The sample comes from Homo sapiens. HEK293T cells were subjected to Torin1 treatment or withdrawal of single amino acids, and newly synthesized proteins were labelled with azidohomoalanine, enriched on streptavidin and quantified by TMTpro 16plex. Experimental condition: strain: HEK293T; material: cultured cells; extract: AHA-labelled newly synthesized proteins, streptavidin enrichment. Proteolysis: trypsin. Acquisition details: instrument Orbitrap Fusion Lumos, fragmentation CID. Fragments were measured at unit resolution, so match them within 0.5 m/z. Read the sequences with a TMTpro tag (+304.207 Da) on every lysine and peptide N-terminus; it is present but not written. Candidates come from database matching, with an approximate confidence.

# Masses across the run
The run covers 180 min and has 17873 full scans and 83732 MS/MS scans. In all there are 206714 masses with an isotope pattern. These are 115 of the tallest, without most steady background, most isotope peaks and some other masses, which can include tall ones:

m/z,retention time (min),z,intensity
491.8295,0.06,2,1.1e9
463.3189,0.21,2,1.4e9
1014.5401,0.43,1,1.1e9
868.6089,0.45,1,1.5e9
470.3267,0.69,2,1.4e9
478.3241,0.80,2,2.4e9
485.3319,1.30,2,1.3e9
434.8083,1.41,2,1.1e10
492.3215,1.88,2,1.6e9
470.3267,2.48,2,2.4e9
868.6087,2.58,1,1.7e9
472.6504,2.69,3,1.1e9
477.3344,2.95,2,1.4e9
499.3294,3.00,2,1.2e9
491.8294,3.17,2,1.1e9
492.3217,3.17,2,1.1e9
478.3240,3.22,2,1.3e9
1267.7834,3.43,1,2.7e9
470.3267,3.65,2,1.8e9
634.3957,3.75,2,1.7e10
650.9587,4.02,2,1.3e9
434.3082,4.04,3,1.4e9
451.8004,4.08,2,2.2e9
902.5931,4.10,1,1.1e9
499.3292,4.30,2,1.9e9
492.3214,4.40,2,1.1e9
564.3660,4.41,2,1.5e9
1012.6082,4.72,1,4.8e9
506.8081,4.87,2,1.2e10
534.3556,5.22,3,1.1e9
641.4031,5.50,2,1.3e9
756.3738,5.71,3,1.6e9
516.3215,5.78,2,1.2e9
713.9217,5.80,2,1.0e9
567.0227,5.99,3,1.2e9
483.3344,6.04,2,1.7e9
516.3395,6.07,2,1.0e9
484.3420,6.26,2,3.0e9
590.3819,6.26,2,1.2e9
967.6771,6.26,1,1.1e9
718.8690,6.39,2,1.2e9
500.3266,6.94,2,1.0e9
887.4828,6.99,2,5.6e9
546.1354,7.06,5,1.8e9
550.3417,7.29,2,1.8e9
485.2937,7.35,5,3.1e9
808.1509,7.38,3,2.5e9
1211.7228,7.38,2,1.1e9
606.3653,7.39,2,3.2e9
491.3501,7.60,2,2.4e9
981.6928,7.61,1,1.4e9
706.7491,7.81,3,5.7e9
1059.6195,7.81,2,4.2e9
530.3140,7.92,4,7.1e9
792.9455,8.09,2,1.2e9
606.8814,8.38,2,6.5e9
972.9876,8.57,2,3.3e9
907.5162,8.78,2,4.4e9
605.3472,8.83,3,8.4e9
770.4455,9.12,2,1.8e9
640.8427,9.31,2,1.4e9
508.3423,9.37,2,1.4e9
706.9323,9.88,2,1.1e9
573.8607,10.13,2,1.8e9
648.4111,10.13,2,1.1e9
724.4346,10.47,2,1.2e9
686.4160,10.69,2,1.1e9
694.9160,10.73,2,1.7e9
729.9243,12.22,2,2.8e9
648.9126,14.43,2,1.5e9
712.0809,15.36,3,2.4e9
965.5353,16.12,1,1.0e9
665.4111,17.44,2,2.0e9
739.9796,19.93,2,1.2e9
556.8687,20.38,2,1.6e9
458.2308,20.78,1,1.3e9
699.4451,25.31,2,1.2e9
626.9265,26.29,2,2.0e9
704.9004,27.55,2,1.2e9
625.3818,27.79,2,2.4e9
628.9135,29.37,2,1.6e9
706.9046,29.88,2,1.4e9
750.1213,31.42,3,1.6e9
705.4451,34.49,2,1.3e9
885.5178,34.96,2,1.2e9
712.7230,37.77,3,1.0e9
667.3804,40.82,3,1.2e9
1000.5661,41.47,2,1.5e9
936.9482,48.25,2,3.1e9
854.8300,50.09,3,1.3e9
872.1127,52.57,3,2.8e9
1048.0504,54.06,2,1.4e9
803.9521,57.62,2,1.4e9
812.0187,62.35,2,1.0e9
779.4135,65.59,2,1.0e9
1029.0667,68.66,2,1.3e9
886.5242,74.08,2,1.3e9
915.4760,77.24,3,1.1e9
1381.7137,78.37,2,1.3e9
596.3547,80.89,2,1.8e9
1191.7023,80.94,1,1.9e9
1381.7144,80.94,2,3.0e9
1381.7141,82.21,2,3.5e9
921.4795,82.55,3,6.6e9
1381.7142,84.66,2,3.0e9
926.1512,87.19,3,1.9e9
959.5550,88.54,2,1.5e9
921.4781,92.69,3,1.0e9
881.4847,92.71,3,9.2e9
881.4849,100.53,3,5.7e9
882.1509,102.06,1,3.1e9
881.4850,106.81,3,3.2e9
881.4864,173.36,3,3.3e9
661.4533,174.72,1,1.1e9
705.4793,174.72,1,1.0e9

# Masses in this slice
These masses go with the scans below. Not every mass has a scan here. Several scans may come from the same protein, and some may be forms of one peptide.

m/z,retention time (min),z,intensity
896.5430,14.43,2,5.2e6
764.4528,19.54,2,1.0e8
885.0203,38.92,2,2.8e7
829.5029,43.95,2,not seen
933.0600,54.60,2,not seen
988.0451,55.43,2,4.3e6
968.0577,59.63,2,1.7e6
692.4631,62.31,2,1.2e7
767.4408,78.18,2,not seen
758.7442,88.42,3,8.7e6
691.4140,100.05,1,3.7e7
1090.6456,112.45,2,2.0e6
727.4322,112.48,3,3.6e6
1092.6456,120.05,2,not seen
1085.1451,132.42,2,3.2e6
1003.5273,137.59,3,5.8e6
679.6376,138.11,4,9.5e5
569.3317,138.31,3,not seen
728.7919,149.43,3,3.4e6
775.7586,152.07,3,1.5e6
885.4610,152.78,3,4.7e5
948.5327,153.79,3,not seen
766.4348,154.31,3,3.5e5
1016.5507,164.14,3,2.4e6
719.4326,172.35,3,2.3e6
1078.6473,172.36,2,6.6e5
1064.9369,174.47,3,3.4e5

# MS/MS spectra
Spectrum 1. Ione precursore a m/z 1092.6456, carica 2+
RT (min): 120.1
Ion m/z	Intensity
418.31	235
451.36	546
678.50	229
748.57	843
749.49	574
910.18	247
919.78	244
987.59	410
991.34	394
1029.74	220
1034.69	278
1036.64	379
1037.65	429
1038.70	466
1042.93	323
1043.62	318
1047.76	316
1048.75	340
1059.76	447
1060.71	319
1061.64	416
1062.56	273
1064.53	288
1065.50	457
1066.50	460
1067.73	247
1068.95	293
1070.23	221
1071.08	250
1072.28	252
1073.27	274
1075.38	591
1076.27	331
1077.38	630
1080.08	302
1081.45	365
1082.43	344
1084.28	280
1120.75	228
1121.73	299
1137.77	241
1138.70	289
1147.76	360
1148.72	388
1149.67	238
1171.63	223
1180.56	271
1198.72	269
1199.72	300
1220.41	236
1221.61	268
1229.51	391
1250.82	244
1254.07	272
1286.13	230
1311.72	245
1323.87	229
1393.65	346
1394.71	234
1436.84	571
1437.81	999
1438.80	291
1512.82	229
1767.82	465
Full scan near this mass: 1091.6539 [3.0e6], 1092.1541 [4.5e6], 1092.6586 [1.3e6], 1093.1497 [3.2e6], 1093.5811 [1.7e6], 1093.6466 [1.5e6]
Suggested sequence: IFLITLDNSDPSLK 90%
Protein: Ubiquitin conjugation factor E4 A (UBE4A, Q14139)
Peak identities: y1 at 451.36, y4 at 748.57, y7 at 1064.53, y10 at 1393.65, b1 at 418.31, b3 at 678.50, b7 at 1120.75, b10 at 1436.84, b6-H2O at 987.59, y10 isotope at 1394.71

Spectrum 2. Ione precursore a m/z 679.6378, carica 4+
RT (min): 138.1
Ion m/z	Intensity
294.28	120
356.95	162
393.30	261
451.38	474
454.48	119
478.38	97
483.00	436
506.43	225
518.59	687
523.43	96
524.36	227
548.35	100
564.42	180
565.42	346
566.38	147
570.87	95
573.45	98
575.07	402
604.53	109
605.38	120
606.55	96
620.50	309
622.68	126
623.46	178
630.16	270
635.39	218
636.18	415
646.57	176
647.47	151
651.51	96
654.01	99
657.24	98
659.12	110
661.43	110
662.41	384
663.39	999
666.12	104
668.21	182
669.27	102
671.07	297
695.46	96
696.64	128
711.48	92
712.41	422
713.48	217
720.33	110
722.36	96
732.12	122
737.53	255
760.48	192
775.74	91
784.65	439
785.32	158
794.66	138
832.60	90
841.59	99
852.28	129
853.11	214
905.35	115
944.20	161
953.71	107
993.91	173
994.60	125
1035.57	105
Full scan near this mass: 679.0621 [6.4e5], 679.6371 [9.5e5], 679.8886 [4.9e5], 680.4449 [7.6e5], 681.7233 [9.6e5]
Suggested sequence: QTLLFGALQDAQINSVFNK 99%
Protein: U3 small nucleolar RNA-associated protein 25 homolog (UTP25, Q68CQ4)
Peak identities: y1 at 451.38, y2 at 565.42, y3 at 712.41, y3 2+ at 356.95, y10 2+ at 720.33, y11 2+ at 784.65, y14 2+ at 905.35, b4 at 760.48, b6 2+ at 483.00, b8 2+ at 575.07, b10 2+ at 696.64, b11 2+ at 732.12, y2-NH3 at 548.35, y3-NH3 at 695.46, y6-H2O at 994.60, a2 at 506.43, y2 isotope at 566.38, y3 isotope at 713.48

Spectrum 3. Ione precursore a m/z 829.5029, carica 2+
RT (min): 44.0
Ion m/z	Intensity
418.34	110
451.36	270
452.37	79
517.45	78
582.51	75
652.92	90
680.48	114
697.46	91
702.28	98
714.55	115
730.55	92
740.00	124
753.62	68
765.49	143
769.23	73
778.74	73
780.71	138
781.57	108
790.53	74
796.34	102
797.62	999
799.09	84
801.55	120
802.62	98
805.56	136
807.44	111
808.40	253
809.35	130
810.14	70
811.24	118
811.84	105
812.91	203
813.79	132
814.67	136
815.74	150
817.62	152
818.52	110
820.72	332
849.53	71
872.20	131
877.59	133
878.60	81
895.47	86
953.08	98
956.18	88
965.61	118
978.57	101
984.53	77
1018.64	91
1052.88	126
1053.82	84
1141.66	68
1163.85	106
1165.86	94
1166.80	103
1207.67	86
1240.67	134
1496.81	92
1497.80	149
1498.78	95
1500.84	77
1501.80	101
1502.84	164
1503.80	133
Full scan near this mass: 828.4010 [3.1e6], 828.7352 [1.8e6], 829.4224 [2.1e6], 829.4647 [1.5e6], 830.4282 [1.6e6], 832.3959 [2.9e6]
Suggested sequence: LVYTPLTDK 99%
Protein: Cytoplasmic dynein 2 heavy chain 1 (DYNC2H1, Q8NCM8)
Peak identities: y1 at 451.36, y4 at 780.71, y5 at 877.59, y6 at 978.57, y7 at 1141.66, y8 at 1240.67, b1 at 418.34, b2 at 517.45, b3 at 680.48, b8 at 1207.67, a4 at 753.62, precursor-H2O 2+ at 820.72, y1 isotope at 452.37

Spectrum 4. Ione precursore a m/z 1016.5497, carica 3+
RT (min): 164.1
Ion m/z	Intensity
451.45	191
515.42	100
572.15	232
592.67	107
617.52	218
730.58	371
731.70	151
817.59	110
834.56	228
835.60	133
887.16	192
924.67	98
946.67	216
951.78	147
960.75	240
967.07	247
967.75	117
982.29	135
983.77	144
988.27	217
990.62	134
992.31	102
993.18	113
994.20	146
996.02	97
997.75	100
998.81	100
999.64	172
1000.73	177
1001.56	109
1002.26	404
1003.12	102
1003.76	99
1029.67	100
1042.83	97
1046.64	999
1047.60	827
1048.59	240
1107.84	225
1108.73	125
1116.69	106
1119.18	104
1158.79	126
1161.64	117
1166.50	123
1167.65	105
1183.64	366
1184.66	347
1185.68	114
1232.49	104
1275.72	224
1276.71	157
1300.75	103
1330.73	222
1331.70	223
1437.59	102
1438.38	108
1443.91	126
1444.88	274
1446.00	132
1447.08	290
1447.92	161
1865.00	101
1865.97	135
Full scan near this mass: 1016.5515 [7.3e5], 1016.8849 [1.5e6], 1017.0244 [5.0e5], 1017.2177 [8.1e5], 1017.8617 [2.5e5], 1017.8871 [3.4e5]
Suggested sequence: QALLSETLDLSELFHPDTFLNALR 99%
Protein: Cytoplasmic dynein 2 heavy chain 1 (DYNC2H1, Q8NCM8)
Peak identities: y7 at 834.56, y9 at 1046.64, y10 at 1183.64, y10 2+ at 592.67, y11 at 1330.73, y12 at 1443.91, y15 2+ at 887.16, b3 at 617.52, b4 at 730.58, b5 at 817.59, b6 at 946.67, b9 at 1275.72, b14 at 1865.00, b17 2+ at 1107.84, b23 2+ at 1437.59, b7-H2O or y9-NH3 at 1029.67, b4 isotope at 731.70, y7 isotope at 835.60, b9 isotope at 1276.71, y11 isotope at 1331.70, b14 isotope at 1865.97

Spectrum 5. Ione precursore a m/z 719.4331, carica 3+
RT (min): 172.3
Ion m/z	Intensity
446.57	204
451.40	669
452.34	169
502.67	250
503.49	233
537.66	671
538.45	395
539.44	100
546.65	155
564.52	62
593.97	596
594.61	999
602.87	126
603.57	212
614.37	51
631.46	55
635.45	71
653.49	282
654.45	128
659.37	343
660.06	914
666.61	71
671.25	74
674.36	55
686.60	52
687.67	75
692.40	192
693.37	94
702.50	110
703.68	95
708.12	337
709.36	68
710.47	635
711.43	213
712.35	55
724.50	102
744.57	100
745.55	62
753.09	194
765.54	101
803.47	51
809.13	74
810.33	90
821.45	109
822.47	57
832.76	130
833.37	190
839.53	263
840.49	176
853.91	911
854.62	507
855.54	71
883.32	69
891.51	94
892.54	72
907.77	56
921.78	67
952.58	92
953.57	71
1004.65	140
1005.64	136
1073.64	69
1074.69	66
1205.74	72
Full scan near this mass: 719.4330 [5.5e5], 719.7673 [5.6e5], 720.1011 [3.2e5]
Suggested sequence: VVQLFISLLEGDSK 99%
Protein: U3 small nucleolar RNA-associated protein 25 homolog (UTP25, Q68CQ4)
Peak identities: y1 at 451.40, y2 at 538.45, y3 at 653.49, y4 at 710.47, y5 at 839.53, y6 at 952.58, b3 at 631.46, b4 at 744.57, b5 at 891.51, b6 at 1004.65, b7 2+ at 546.65, b8 2+ at 602.87, b9 2+ at 659.37, b12 2+ at 810.33, b13 2+ at 853.91, y3-H2O at 635.45, y4-H2O at 692.40, y5-H2O at 821.45, b3-NH3 at 614.37, b7-H2O 2+ at 537.66, b8-H2O 2+ at 593.97, y1 isotope at 452.34, y2 isotope at 539.44, y3 isotope at 654.45, y4-H2O isotope at 693.37, y4 isotope at 711.43, b4 isotope at 745.55, y5 isotope at 840.49, y6 isotope at 953.57

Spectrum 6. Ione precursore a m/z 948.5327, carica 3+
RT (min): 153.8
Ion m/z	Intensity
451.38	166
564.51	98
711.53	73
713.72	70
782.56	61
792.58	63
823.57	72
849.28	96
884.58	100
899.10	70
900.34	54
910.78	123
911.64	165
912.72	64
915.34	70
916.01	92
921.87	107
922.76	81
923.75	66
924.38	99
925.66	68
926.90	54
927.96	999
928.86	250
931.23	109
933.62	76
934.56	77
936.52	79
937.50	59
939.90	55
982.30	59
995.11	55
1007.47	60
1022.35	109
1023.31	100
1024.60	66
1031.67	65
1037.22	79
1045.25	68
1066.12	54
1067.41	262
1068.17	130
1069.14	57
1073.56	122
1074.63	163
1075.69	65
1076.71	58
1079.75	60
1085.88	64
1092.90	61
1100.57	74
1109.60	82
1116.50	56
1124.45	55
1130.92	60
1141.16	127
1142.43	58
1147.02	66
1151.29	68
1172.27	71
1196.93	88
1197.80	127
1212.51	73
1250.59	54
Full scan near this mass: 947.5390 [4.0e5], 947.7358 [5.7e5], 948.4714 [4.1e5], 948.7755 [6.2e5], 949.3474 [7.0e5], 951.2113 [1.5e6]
Suggested sequence: NYISEIQDSPQQLLQAFLK 99%
Protein: Cytoplasmic dynein 2 heavy chain 1 (DYNC2H1, Q8NCM8)
Peak identities: y1 at 451.38, y2 at 564.51, y3 at 711.53, b5 at 911.64, b6 at 1024.60, b16 2+ at 1067.41, y5 or y13 2+ at 910.78, b5 isotope at 912.72

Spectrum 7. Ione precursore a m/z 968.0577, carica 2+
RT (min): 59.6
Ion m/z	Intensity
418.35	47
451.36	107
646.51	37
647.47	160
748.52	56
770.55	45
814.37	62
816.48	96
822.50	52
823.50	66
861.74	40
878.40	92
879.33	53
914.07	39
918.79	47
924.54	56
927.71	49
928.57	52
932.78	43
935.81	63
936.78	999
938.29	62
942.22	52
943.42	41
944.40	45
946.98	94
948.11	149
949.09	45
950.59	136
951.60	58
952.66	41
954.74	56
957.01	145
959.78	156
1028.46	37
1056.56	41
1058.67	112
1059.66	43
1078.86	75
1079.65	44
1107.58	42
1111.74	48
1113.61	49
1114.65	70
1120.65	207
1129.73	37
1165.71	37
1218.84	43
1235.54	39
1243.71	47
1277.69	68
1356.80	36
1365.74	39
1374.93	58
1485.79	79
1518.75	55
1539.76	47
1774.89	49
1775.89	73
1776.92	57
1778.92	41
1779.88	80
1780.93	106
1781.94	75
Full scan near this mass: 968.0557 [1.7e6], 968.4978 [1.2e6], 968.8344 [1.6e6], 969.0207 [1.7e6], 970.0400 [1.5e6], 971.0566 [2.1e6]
Suggested sequence: LQIYYQELEK 80%; alternatively LTHSLQEELEK 5%
Different peptides fit this precursor.
Protein: Cytoplasmic dynein 2 heavy chain 1 (DYNC2H1, Q8NCM8), if the peptide is right
Peak identities for the first candidate: y1 at 451.36, y5 at 950.59, b1 at 418.35, y5 isotope at 951.60

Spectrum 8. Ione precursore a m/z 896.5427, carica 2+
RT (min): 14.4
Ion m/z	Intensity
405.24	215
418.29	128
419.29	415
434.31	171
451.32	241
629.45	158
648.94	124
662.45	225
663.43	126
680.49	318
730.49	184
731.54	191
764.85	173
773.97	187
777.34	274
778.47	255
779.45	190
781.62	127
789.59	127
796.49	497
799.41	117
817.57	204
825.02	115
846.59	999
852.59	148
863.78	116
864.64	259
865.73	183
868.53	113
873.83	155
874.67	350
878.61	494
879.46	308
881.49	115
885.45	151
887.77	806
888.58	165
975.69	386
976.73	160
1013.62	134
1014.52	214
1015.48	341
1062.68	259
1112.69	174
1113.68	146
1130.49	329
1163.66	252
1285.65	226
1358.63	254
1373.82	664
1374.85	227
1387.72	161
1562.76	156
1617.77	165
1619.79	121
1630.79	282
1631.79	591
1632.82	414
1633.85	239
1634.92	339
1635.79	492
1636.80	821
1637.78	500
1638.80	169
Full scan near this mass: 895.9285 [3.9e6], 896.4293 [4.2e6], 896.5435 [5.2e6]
Suggested sequence: NPITSPVVTQK 99%
Protein: 3-hydroxy-3-methylglutaryl-coenzyme A reductase (HMGCR, P04035)
Peak identities: y1 at 451.32, y3 at 680.49, y5 at 878.61, y6 at 975.69, y7 at 1062.68, y8 at 1163.66, y10 at 1373.82, b1 at 419.29, b3 at 629.45, b4 at 730.49, b5 at 817.57, b7 at 1013.62, b8 at 1112.69, y1-NH3 at 434.31, y3-H2O at 662.45, b5-H2O at 799.41, precursor-H2O 2+ at 887.77, y5 isotope at 879.46, y6 isotope at 976.73, b8 isotope at 1113.68, y10 isotope at 1374.85

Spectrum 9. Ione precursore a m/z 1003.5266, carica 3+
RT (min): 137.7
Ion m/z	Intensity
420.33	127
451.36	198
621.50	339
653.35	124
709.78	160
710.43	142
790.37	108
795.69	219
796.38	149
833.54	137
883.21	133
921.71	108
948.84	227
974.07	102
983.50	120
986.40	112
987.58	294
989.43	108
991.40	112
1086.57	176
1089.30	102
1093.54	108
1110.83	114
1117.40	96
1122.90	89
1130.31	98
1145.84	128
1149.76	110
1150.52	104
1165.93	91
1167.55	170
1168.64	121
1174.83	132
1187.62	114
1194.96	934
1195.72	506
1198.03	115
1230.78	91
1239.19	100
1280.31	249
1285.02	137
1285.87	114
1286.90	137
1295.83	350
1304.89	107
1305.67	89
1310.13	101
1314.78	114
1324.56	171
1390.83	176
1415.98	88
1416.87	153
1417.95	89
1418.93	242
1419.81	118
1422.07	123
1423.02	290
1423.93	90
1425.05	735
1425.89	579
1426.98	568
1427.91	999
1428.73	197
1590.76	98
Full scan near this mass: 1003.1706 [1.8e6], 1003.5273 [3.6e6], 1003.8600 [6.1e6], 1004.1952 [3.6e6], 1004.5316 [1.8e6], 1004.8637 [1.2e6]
Suggested sequence: DIEQFTEFFENPAFRPDGLK 99%
Protein: Elongator complex protein 3 (ELP3, Q9H9T3)
Peak identities: y1 at 451.36, y3 at 621.50, y5 at 833.54, y9 at 1304.89, y10 at 1418.93, y13 2+ at 921.71, y14 2+ at 986.40, b1 at 420.33, b4 at 790.37, b7 at 1167.55, b8 at 1314.78, b10 at 1590.76, b10 2+ at 796.38, b17 2+ at 1194.96, b7 isotope at 1168.64, y10 isotope at 1419.81

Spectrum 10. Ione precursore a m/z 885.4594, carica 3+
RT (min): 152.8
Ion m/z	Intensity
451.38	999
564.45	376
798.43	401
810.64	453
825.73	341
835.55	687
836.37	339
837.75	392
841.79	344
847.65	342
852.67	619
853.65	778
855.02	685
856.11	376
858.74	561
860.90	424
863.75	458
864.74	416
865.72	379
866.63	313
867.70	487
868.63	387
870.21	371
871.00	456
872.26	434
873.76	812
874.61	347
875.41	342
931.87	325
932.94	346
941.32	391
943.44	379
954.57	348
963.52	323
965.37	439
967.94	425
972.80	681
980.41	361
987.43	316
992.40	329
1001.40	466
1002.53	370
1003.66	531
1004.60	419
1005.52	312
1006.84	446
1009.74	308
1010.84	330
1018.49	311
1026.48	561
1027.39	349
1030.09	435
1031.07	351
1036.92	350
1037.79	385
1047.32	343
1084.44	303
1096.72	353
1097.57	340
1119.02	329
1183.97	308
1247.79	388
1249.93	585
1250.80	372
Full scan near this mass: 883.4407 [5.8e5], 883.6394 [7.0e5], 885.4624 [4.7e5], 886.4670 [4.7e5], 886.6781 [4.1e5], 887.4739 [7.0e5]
Suggested sequence: no reliable match

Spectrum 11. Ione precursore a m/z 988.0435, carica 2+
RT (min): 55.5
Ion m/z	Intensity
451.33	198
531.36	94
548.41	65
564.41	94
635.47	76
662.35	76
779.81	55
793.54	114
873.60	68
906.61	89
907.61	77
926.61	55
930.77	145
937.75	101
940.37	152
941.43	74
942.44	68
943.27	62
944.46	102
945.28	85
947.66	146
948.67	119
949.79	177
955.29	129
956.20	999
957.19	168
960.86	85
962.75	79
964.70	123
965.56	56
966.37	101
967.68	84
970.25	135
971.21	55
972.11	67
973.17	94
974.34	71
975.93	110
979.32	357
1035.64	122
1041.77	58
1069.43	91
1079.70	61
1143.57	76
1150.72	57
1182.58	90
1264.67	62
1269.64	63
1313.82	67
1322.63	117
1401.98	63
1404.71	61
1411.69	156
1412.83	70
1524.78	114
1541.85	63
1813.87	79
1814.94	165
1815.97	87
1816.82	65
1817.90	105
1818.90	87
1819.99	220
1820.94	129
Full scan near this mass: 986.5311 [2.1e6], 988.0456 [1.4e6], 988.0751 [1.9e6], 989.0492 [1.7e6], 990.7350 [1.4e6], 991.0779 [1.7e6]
Suggested sequence: EVEYDELSAALK 99%
Protein: Cytoplasmic dynein 2 heavy chain 1 (DYNC2H1, Q8NCM8)
Peak identities: y1 at 451.33, y2 at 564.41, y3 at 635.47, y5 at 793.54, y6 at 906.61, y7 at 1035.64, y8 at 1150.72, y9 at 1313.82, y11 at 1541.85, b3 at 662.35, b5 at 940.37, b6 at 1069.43, b7 at 1182.58, b8 at 1269.64, b10 at 1411.69, b11 at 1524.78, b9-H2O at 1322.63, precursor-H2O 2+ at 979.32, b5 isotope at 941.43, b10 isotope at 1412.83

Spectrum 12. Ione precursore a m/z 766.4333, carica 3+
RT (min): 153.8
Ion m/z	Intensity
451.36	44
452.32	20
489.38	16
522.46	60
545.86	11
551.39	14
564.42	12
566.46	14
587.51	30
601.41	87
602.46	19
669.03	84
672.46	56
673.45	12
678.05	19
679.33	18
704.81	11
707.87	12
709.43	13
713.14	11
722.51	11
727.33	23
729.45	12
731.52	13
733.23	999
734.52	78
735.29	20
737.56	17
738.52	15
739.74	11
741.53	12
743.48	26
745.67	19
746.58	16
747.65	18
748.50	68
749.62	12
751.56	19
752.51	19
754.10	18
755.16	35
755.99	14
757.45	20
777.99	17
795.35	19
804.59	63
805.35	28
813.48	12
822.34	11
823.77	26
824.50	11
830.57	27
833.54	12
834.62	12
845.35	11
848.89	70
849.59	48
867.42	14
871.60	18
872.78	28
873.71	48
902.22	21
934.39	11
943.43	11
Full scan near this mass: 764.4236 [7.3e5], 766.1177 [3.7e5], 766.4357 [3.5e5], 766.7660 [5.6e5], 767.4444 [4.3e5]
Suggested sequence: AQLAAAFITYLSAAPESLR 80%
Protein: Cytoplasmic dynein 2 heavy chain 1 (DYNC2H1, Q8NCM8), if the peptide is right
Peak identities: y5 at 601.41, y6 at 672.46, y7 at 743.48, b9-H2O 2+ at 587.51, b10-H2O 2+ at 669.03, b13-H2O 2+ at 804.59, y5 isotope at 602.46, y6 isotope at 673.45

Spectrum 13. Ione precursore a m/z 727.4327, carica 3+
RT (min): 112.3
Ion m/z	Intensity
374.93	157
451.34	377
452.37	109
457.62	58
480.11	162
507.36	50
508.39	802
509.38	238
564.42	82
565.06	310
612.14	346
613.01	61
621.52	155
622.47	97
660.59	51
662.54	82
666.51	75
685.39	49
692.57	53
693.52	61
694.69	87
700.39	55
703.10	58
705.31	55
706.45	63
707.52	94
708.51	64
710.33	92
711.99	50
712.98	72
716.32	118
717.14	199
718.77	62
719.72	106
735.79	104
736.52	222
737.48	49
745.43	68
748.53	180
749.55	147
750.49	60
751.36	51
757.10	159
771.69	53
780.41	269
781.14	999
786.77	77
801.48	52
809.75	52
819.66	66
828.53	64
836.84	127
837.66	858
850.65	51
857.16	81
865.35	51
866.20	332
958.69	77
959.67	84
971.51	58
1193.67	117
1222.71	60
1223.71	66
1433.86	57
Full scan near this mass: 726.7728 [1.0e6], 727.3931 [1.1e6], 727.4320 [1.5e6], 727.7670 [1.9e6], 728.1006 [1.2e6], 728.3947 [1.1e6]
Suggested sequence: DISQLQIDLTGALGK 99%
Protein: Tetratricopeptide repeat protein 27 (TTC27, Q6P3X3)
Peak identities: y1 at 451.34, y2 at 508.39, y3 at 621.52, y4 at 692.57, y5 at 749.55, y6 at 850.65, y10 2+ at 660.59, y11 2+ at 717.14, y12 2+ at 781.14, b4 at 748.53, b4 2+ at 374.93, b10 2+ at 716.32, b12 2+ at 780.41, b13 2+ at 836.84, b6-H2O at 971.51, b10-H2O 2+ at 707.52, y1 isotope at 452.37, y2 isotope at 509.38, y5 isotope at 750.49

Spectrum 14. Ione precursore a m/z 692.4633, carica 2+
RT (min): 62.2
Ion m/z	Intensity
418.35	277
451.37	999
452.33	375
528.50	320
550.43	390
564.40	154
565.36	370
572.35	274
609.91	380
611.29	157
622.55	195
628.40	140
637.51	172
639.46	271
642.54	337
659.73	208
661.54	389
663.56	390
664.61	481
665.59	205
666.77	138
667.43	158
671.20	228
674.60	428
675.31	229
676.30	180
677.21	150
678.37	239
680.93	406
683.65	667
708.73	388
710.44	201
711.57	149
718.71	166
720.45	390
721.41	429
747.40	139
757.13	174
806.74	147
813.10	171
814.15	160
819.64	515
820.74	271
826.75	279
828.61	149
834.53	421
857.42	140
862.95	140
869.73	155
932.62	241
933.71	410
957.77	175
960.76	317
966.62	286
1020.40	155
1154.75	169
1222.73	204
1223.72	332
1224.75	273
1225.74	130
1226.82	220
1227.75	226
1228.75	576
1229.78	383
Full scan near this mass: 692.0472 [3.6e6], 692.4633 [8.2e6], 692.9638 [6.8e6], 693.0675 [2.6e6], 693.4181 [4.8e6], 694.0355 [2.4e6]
Suggested sequence: IFVGLVK 95%
Protein: Cytoplasmic dynein 2 heavy chain 1 (DYNC2H1, Q8NCM8)
Peak identities: y1 at 451.37, y2 at 550.43, y3 at 663.56, y4 at 720.45, y5 at 819.64, y6 at 966.62, b1 at 418.35, b2 at 565.36, b3 at 664.61, b4 at 721.41, b5 at 834.53, b6 at 933.71, precursor-H2O 2+ at 683.65, y1 isotope at 452.33, b3 isotope at 665.59, y5 isotope at 820.74

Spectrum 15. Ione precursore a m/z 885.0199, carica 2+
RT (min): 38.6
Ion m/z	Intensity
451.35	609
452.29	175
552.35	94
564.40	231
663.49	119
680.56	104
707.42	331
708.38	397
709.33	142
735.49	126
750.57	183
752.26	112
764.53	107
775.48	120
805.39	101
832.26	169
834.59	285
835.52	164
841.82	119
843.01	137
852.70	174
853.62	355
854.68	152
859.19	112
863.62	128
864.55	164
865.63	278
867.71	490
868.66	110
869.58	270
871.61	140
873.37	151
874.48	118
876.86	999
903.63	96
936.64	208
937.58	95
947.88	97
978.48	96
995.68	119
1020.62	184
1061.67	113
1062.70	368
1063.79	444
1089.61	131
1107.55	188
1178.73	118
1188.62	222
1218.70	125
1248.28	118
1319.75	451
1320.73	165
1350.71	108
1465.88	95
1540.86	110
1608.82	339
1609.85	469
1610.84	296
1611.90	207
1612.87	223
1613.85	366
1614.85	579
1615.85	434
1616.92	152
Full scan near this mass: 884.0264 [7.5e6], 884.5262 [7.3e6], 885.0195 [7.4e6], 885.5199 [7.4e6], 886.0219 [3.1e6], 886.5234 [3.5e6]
Suggested sequence: DLIESLNQTK 50%
Protein: Cytoplasmic dynein 2 heavy chain 1 (DYNC2H1, Q8NCM8), if the peptide is right
Peak identities: y1 at 451.35, y2 at 552.35, y3 at 680.56, b4 at 775.48, b7 at 1089.61, y3-NH3 at 663.49, y8-H2O at 1218.70, precursor-NH3 2+ at 876.86, y1 isotope at 452.29

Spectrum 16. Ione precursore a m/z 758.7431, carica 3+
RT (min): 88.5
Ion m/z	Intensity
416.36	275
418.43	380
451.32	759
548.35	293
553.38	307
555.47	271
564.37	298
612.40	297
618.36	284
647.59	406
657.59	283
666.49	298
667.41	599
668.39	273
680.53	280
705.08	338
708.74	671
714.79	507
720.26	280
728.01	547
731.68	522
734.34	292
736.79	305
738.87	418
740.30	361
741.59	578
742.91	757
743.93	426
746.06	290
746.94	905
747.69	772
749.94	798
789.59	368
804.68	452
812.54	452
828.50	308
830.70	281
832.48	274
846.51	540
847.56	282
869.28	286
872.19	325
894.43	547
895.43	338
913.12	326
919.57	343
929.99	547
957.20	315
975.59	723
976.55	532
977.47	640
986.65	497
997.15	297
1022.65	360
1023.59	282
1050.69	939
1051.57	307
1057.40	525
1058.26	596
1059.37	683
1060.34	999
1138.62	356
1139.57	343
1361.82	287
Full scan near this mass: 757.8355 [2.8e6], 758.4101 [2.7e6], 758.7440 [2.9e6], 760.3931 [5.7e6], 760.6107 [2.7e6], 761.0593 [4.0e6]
Suggested sequence: LAELDEYLQ(deam)NLNHIQR 45%; alternatively LAELDEYLQN(deam)LNHIQR 40%; alternatively LAELDEYLQNLN(deam)HIQR 5%
The doubt is over which residue is modified.
Protein: Cytoplasmic dynein 2 heavy chain 1 (DYNC2H1, Q8NCM8)
Peak identities for the first candidate: y3 at 416.36, y4 at 553.38, y5 at 667.41, y7 at 894.43, y11 2+ at 714.79, b1 at 418.43, b3 at 618.36, b5 at 846.51, b6 at 975.59, b7 at 1138.62, b11 2+ at 804.68, b13 2+ at 929.99, b14 2+ at 986.65, b15 2+ at 1050.69, y5 isotope at 668.39, b5 isotope at 847.56, y7 isotope at 895.43, b6 isotope at 976.55

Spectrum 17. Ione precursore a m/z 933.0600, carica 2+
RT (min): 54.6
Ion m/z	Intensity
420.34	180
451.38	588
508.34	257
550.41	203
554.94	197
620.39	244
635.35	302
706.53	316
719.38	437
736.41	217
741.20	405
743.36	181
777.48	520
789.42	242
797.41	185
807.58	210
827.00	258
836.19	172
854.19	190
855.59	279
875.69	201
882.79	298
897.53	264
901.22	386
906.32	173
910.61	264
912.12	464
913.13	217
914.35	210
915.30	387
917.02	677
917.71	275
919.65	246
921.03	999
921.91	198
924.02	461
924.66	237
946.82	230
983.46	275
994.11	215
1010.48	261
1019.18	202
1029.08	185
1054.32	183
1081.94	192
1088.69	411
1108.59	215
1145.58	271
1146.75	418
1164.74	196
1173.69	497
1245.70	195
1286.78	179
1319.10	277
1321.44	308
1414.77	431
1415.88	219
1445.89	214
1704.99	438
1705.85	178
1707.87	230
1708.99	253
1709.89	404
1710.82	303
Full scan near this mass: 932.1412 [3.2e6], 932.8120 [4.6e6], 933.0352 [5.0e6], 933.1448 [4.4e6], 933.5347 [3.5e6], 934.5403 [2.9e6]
Suggested sequence: ASTAAAPLAAWVK 99%
Protein: Cytoplasmic dynein 2 heavy chain 1 (DYNC2H1, Q8NCM8)
Peak identities: y1 at 451.38, y2 at 550.41, y3 at 736.41, y4 at 807.58, y7 at 1088.69, b4 at 635.35, b5 at 706.53, b6 at 777.48, b12 at 1414.77, y4-H2O at 789.42, precursor-H2O 2+ at 924.02, b12 isotope at 1415.88

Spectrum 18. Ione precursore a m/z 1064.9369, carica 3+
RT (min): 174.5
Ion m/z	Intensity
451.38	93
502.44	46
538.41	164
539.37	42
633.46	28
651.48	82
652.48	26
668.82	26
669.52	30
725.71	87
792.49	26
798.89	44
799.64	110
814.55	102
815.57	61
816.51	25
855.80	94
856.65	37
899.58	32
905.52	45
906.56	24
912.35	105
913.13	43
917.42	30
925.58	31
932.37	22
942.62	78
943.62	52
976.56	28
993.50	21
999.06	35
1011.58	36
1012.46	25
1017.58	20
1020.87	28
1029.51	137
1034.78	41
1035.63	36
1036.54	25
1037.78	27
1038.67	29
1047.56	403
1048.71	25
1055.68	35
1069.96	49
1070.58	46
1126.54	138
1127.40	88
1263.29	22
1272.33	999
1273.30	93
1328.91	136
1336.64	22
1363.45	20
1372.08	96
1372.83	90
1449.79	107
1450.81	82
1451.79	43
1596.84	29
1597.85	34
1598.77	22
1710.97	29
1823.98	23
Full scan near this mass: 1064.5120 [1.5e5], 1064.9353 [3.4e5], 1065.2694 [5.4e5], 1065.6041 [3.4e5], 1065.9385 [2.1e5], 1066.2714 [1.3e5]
Suggested sequence: FLNLLMNDAIFLLDEAIQYLSK 99%
Protein: Ubiquitin conjugation factor E4 A (UBE4A, Q14139)
Peak identities: y1 at 451.38, y2 at 538.41, y3 at 651.48, y4 at 814.55, y5 at 942.62, y6 at 1055.68, b4 at 792.49, b5 at 905.52, b9 at 1336.64, b10 at 1449.79, b10 2+ at 725.71, b12 2+ at 855.80, b13 2+ at 912.35, b21 2+ at 1372.08, y5-NH3 at 925.58, y6-NH3 at 1038.67, b17 2+ or y7 at 1126.54, y2 isotope at 539.37, y3 isotope at 652.48, y4 isotope at 815.57, b5 isotope at 906.56, y5 isotope at 943.62, b10 isotope at 1450.81

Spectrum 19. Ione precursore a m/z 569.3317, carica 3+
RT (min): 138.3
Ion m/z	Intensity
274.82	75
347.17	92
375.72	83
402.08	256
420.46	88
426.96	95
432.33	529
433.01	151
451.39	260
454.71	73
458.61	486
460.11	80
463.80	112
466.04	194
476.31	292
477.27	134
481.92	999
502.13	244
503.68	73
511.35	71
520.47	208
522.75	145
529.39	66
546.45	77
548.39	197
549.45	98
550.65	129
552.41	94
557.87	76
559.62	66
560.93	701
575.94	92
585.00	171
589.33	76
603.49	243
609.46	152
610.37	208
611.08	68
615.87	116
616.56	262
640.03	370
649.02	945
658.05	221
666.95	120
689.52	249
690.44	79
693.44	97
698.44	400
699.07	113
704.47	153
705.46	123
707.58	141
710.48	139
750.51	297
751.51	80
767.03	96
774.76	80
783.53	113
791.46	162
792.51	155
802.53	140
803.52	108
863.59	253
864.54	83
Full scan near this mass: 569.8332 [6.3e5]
Suggested sequence: IAEALLSDLPGFR 90%
Protein: Cytoplasmic dynein 2 heavy chain 1 (DYNC2H1, Q8NCM8)
Peak identities: y4 at 476.31, y5 at 589.33, y6 at 704.47, y7 at 791.46, y11 2+ at 609.46, b4 at 689.52, b5 at 802.53, b6 2+ at 458.61, b7 2+ at 502.13, b8 2+ at 559.62, b9 2+ at 615.87, b4 isotope at 690.44

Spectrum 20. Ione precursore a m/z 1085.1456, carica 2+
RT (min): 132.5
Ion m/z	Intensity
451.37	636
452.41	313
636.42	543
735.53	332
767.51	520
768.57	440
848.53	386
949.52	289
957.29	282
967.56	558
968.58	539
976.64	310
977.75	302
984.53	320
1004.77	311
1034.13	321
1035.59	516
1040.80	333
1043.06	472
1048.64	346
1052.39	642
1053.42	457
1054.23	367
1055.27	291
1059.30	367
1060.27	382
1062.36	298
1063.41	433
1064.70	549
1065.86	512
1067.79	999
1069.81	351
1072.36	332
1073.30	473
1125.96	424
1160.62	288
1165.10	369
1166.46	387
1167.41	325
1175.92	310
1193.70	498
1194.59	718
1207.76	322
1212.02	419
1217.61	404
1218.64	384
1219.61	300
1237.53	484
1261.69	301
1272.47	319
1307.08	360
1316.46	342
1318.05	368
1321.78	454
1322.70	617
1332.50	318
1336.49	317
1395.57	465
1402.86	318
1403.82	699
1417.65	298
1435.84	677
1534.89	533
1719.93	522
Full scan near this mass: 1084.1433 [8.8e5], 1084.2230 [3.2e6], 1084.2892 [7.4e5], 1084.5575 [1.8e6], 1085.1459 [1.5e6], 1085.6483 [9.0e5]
Suggested sequence: FLSDAEIIQLVNAK 99%
Protein: 3-hydroxy-3-methylglutaryl-coenzyme A reductase (HMGCR, P04035)
Peak identities: y1 at 451.37, y3 at 636.42, y4 at 735.53, y5 at 848.53, y6 at 976.64, y10 at 1402.86, b4 at 767.51, b6 at 967.56, b8 at 1193.70, b9 at 1321.78, b6-H2O at 949.52

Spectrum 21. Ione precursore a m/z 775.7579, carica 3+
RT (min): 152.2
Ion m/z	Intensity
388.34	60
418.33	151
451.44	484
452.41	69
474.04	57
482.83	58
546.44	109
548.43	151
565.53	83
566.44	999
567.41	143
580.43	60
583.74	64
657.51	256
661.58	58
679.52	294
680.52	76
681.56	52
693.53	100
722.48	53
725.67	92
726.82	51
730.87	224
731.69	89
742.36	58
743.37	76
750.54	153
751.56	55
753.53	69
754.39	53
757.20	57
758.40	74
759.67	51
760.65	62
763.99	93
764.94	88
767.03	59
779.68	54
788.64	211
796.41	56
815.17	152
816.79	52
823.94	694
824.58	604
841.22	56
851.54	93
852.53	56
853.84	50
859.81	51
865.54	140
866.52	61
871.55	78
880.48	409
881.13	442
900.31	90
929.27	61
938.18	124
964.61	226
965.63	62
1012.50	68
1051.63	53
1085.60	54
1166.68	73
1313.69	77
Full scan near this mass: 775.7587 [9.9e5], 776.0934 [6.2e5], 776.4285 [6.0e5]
Suggested sequence: IQFGTLSDFFDALDK 99%
Protein: Alpha-mannosidase 2 (MAN2A1, Q16706)
Peak identities: y1 at 451.44, y2 at 566.44, y3 at 679.52, y5 at 865.54, y7 2+ at 580.43, b1 at 418.33, b2 at 546.44, b3 at 693.53, b5 at 851.54, b6 at 964.61, b7 at 1051.63, b8 at 1166.68, b9 at 1313.69, b9 2+ at 657.51, b10 2+ at 730.87, b12 2+ at 823.94, b13 2+ at 880.48, b14 2+ at 938.18, y2-H2O at 548.43, y3-H2O at 661.58, b12-H2O 2+ at 815.17, b13-H2O 2+ at 871.55, y4 or b4 at 750.54, y11 2+ or b11 2+ at 788.64, y1 isotope at 452.41, y2 isotope at 567.41, y3 isotope at 680.52, b5 isotope at 852.53, y5 isotope at 866.52, b6 isotope at 965.63

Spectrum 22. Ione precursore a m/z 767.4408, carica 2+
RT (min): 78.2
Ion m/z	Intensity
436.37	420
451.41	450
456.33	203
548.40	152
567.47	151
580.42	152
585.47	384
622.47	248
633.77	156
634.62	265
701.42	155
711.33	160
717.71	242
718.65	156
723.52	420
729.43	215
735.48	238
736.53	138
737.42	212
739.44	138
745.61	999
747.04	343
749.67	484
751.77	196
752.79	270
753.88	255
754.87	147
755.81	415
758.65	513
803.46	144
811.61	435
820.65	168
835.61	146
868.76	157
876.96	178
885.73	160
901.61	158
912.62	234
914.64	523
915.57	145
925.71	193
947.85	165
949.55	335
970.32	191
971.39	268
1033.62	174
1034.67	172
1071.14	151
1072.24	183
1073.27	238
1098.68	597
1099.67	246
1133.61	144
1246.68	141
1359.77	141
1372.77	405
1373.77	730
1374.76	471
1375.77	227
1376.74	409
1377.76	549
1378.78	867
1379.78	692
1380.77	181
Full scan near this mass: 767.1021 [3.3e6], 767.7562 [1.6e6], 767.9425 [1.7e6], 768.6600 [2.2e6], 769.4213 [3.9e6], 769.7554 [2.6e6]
Suggested sequence: MWTPELAILR 99%
Protein: Tetratricopeptide repeat protein 27 (TTC27, Q6P3X3)
Peak identities: y5 at 585.47, y7 at 811.61, y8 at 912.62, y9 at 1098.68, b1 at 436.37, b2 at 622.47, b3 at 723.52, b4 at 820.65, b5 at 949.55, b7 at 1133.61, b8 at 1246.68, b9 at 1359.77, precursor-H2O 2+ at 758.65, y9 isotope at 1099.67

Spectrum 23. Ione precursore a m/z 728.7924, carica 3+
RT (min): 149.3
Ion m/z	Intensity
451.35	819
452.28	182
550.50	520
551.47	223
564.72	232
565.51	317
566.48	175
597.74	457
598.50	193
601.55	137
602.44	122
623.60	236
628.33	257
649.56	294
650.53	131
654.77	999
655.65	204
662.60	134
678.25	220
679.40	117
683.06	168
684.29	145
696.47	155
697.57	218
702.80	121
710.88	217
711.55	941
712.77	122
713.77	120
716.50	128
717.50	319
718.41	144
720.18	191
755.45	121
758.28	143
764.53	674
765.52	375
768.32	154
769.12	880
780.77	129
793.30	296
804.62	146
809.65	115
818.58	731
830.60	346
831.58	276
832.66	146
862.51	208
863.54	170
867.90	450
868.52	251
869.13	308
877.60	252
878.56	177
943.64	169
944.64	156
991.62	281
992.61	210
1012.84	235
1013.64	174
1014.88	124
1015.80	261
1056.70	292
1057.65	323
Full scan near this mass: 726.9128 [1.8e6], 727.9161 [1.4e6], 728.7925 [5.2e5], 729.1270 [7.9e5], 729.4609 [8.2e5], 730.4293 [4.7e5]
Suggested sequence: ALILDIIHNIDVVK 99%
Protein: Cytoplasmic dynein 2 heavy chain 1 (DYNC2H1, Q8NCM8)
Peak identities: y1 at 451.35, y2 at 550.50, y3 at 649.56, y4 at 764.53, y5 at 877.60, y6 at 991.62, y9 2+ at 678.25, b5 at 830.60, b6 at 943.64, b7 at 1056.70, b8 2+ at 597.74, b9 2+ at 654.77, b13 2+ at 867.90, b4-H2O at 697.57, y1 isotope at 452.28, y2 isotope at 551.47, y3 isotope at 650.53, y4 isotope at 765.52, y5 isotope at 878.56, y6 isotope at 992.61

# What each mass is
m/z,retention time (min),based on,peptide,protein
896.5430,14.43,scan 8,NPITSPVVTQK,HMGCR
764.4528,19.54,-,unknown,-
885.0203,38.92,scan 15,DLIESLNQTK (uncertain),"DYNC2H1, if the peptide is right"
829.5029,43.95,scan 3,LVYTPLTDK,DYNC2H1
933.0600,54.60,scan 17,ASTAAAPLAAWVK,DYNC2H1
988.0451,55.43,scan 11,EVEYDELSAALK,DYNC2H1
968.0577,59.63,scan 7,LQIYYQELEK (uncertain),"DYNC2H1, if the peptide is right"
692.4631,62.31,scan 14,IFVGLVK,DYNC2H1
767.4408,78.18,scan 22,MWTPELAILR,TTC27
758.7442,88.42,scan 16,LAELDEYLQ(deam)NLNHIQR (site uncertain),DYNC2H1
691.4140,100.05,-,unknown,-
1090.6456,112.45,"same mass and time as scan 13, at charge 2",DISQLQIDLTGALGK,TTC27
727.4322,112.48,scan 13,DISQLQIDLTGALGK,TTC27
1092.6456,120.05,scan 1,IFLITLDNSDPSLK,UBE4A
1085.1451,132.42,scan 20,FLSDAEIIQLVNAK,HMGCR
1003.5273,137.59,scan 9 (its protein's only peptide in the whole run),DIEQFTEFFENPAFRPDGLK,ELP3 (rests on one peptide)
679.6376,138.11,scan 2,QTLLFGALQDAQINSVFNK,UTP25
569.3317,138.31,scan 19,IAEALLSDLPGFR,DYNC2H1
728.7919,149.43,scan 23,ALILDIIHNIDVVK,DYNC2H1
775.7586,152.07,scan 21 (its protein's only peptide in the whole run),IQFGTLSDFFDALDK,MAN2A1 (rests on one peptide)
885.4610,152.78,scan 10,unknown,-
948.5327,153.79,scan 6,NYISEIQDSPQQLLQAFLK,DYNC2H1
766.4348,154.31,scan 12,AQLAAAFITYLSAAPESLR (uncertain),"DYNC2H1, if the peptide is right"
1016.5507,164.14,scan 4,QALLSETLDLSELFHPDTFLNALR,DYNC2H1
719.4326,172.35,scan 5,VVQLFISLLEGDSK,UTP25
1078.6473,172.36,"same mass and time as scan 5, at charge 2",VVQLFISLLEGDSK,UTP25
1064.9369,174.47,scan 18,FLNLLMNDAIFLLDEAIQYLSK,UBE4A

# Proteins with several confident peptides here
- Scans 1 and 18: 2 peptides of Ubiquitin conjugation factor E4 A (UBE4A, Q14139). These scans cover residues 91-104 and 787-808 of its 1066 residues.
- Scans 2 and 5: 2 peptides of U3 small nucleolar RNA-associated protein 25 homolog (UTP25, Q68CQ4). These scans cover residues 368-381 and 530-548 of its 756 residues.
- Scans 3, 4, 6, 11, 14, 16, 17, 19 and 23: 9 peptides of Cytoplasmic dynein 2 heavy chain 1 (DYNC2H1, Q8NCM8). These scans cover residues 405-423, 502-514, 1332-1347, 1598-1611, 1662-1670, 1727-1733, 1933-1944, 3082-3094 and 4161-4184 of its 4307 residues. Scans 7, 12 and 15 may belong here too.
- Scans 8 and 20: 2 peptides of 3-hydroxy-3-methylglutaryl-coenzyme A reductase (HMGCR, P04035). These scans cover residues 352-362 and 461-474 of its 888 residues.
- Scans 13 and 22: 2 peptides of Tetratricopeptide repeat protein 27 (TTC27, Q6P3X3). These scans cover residues 1-10 and 259-273 of its 843 residues.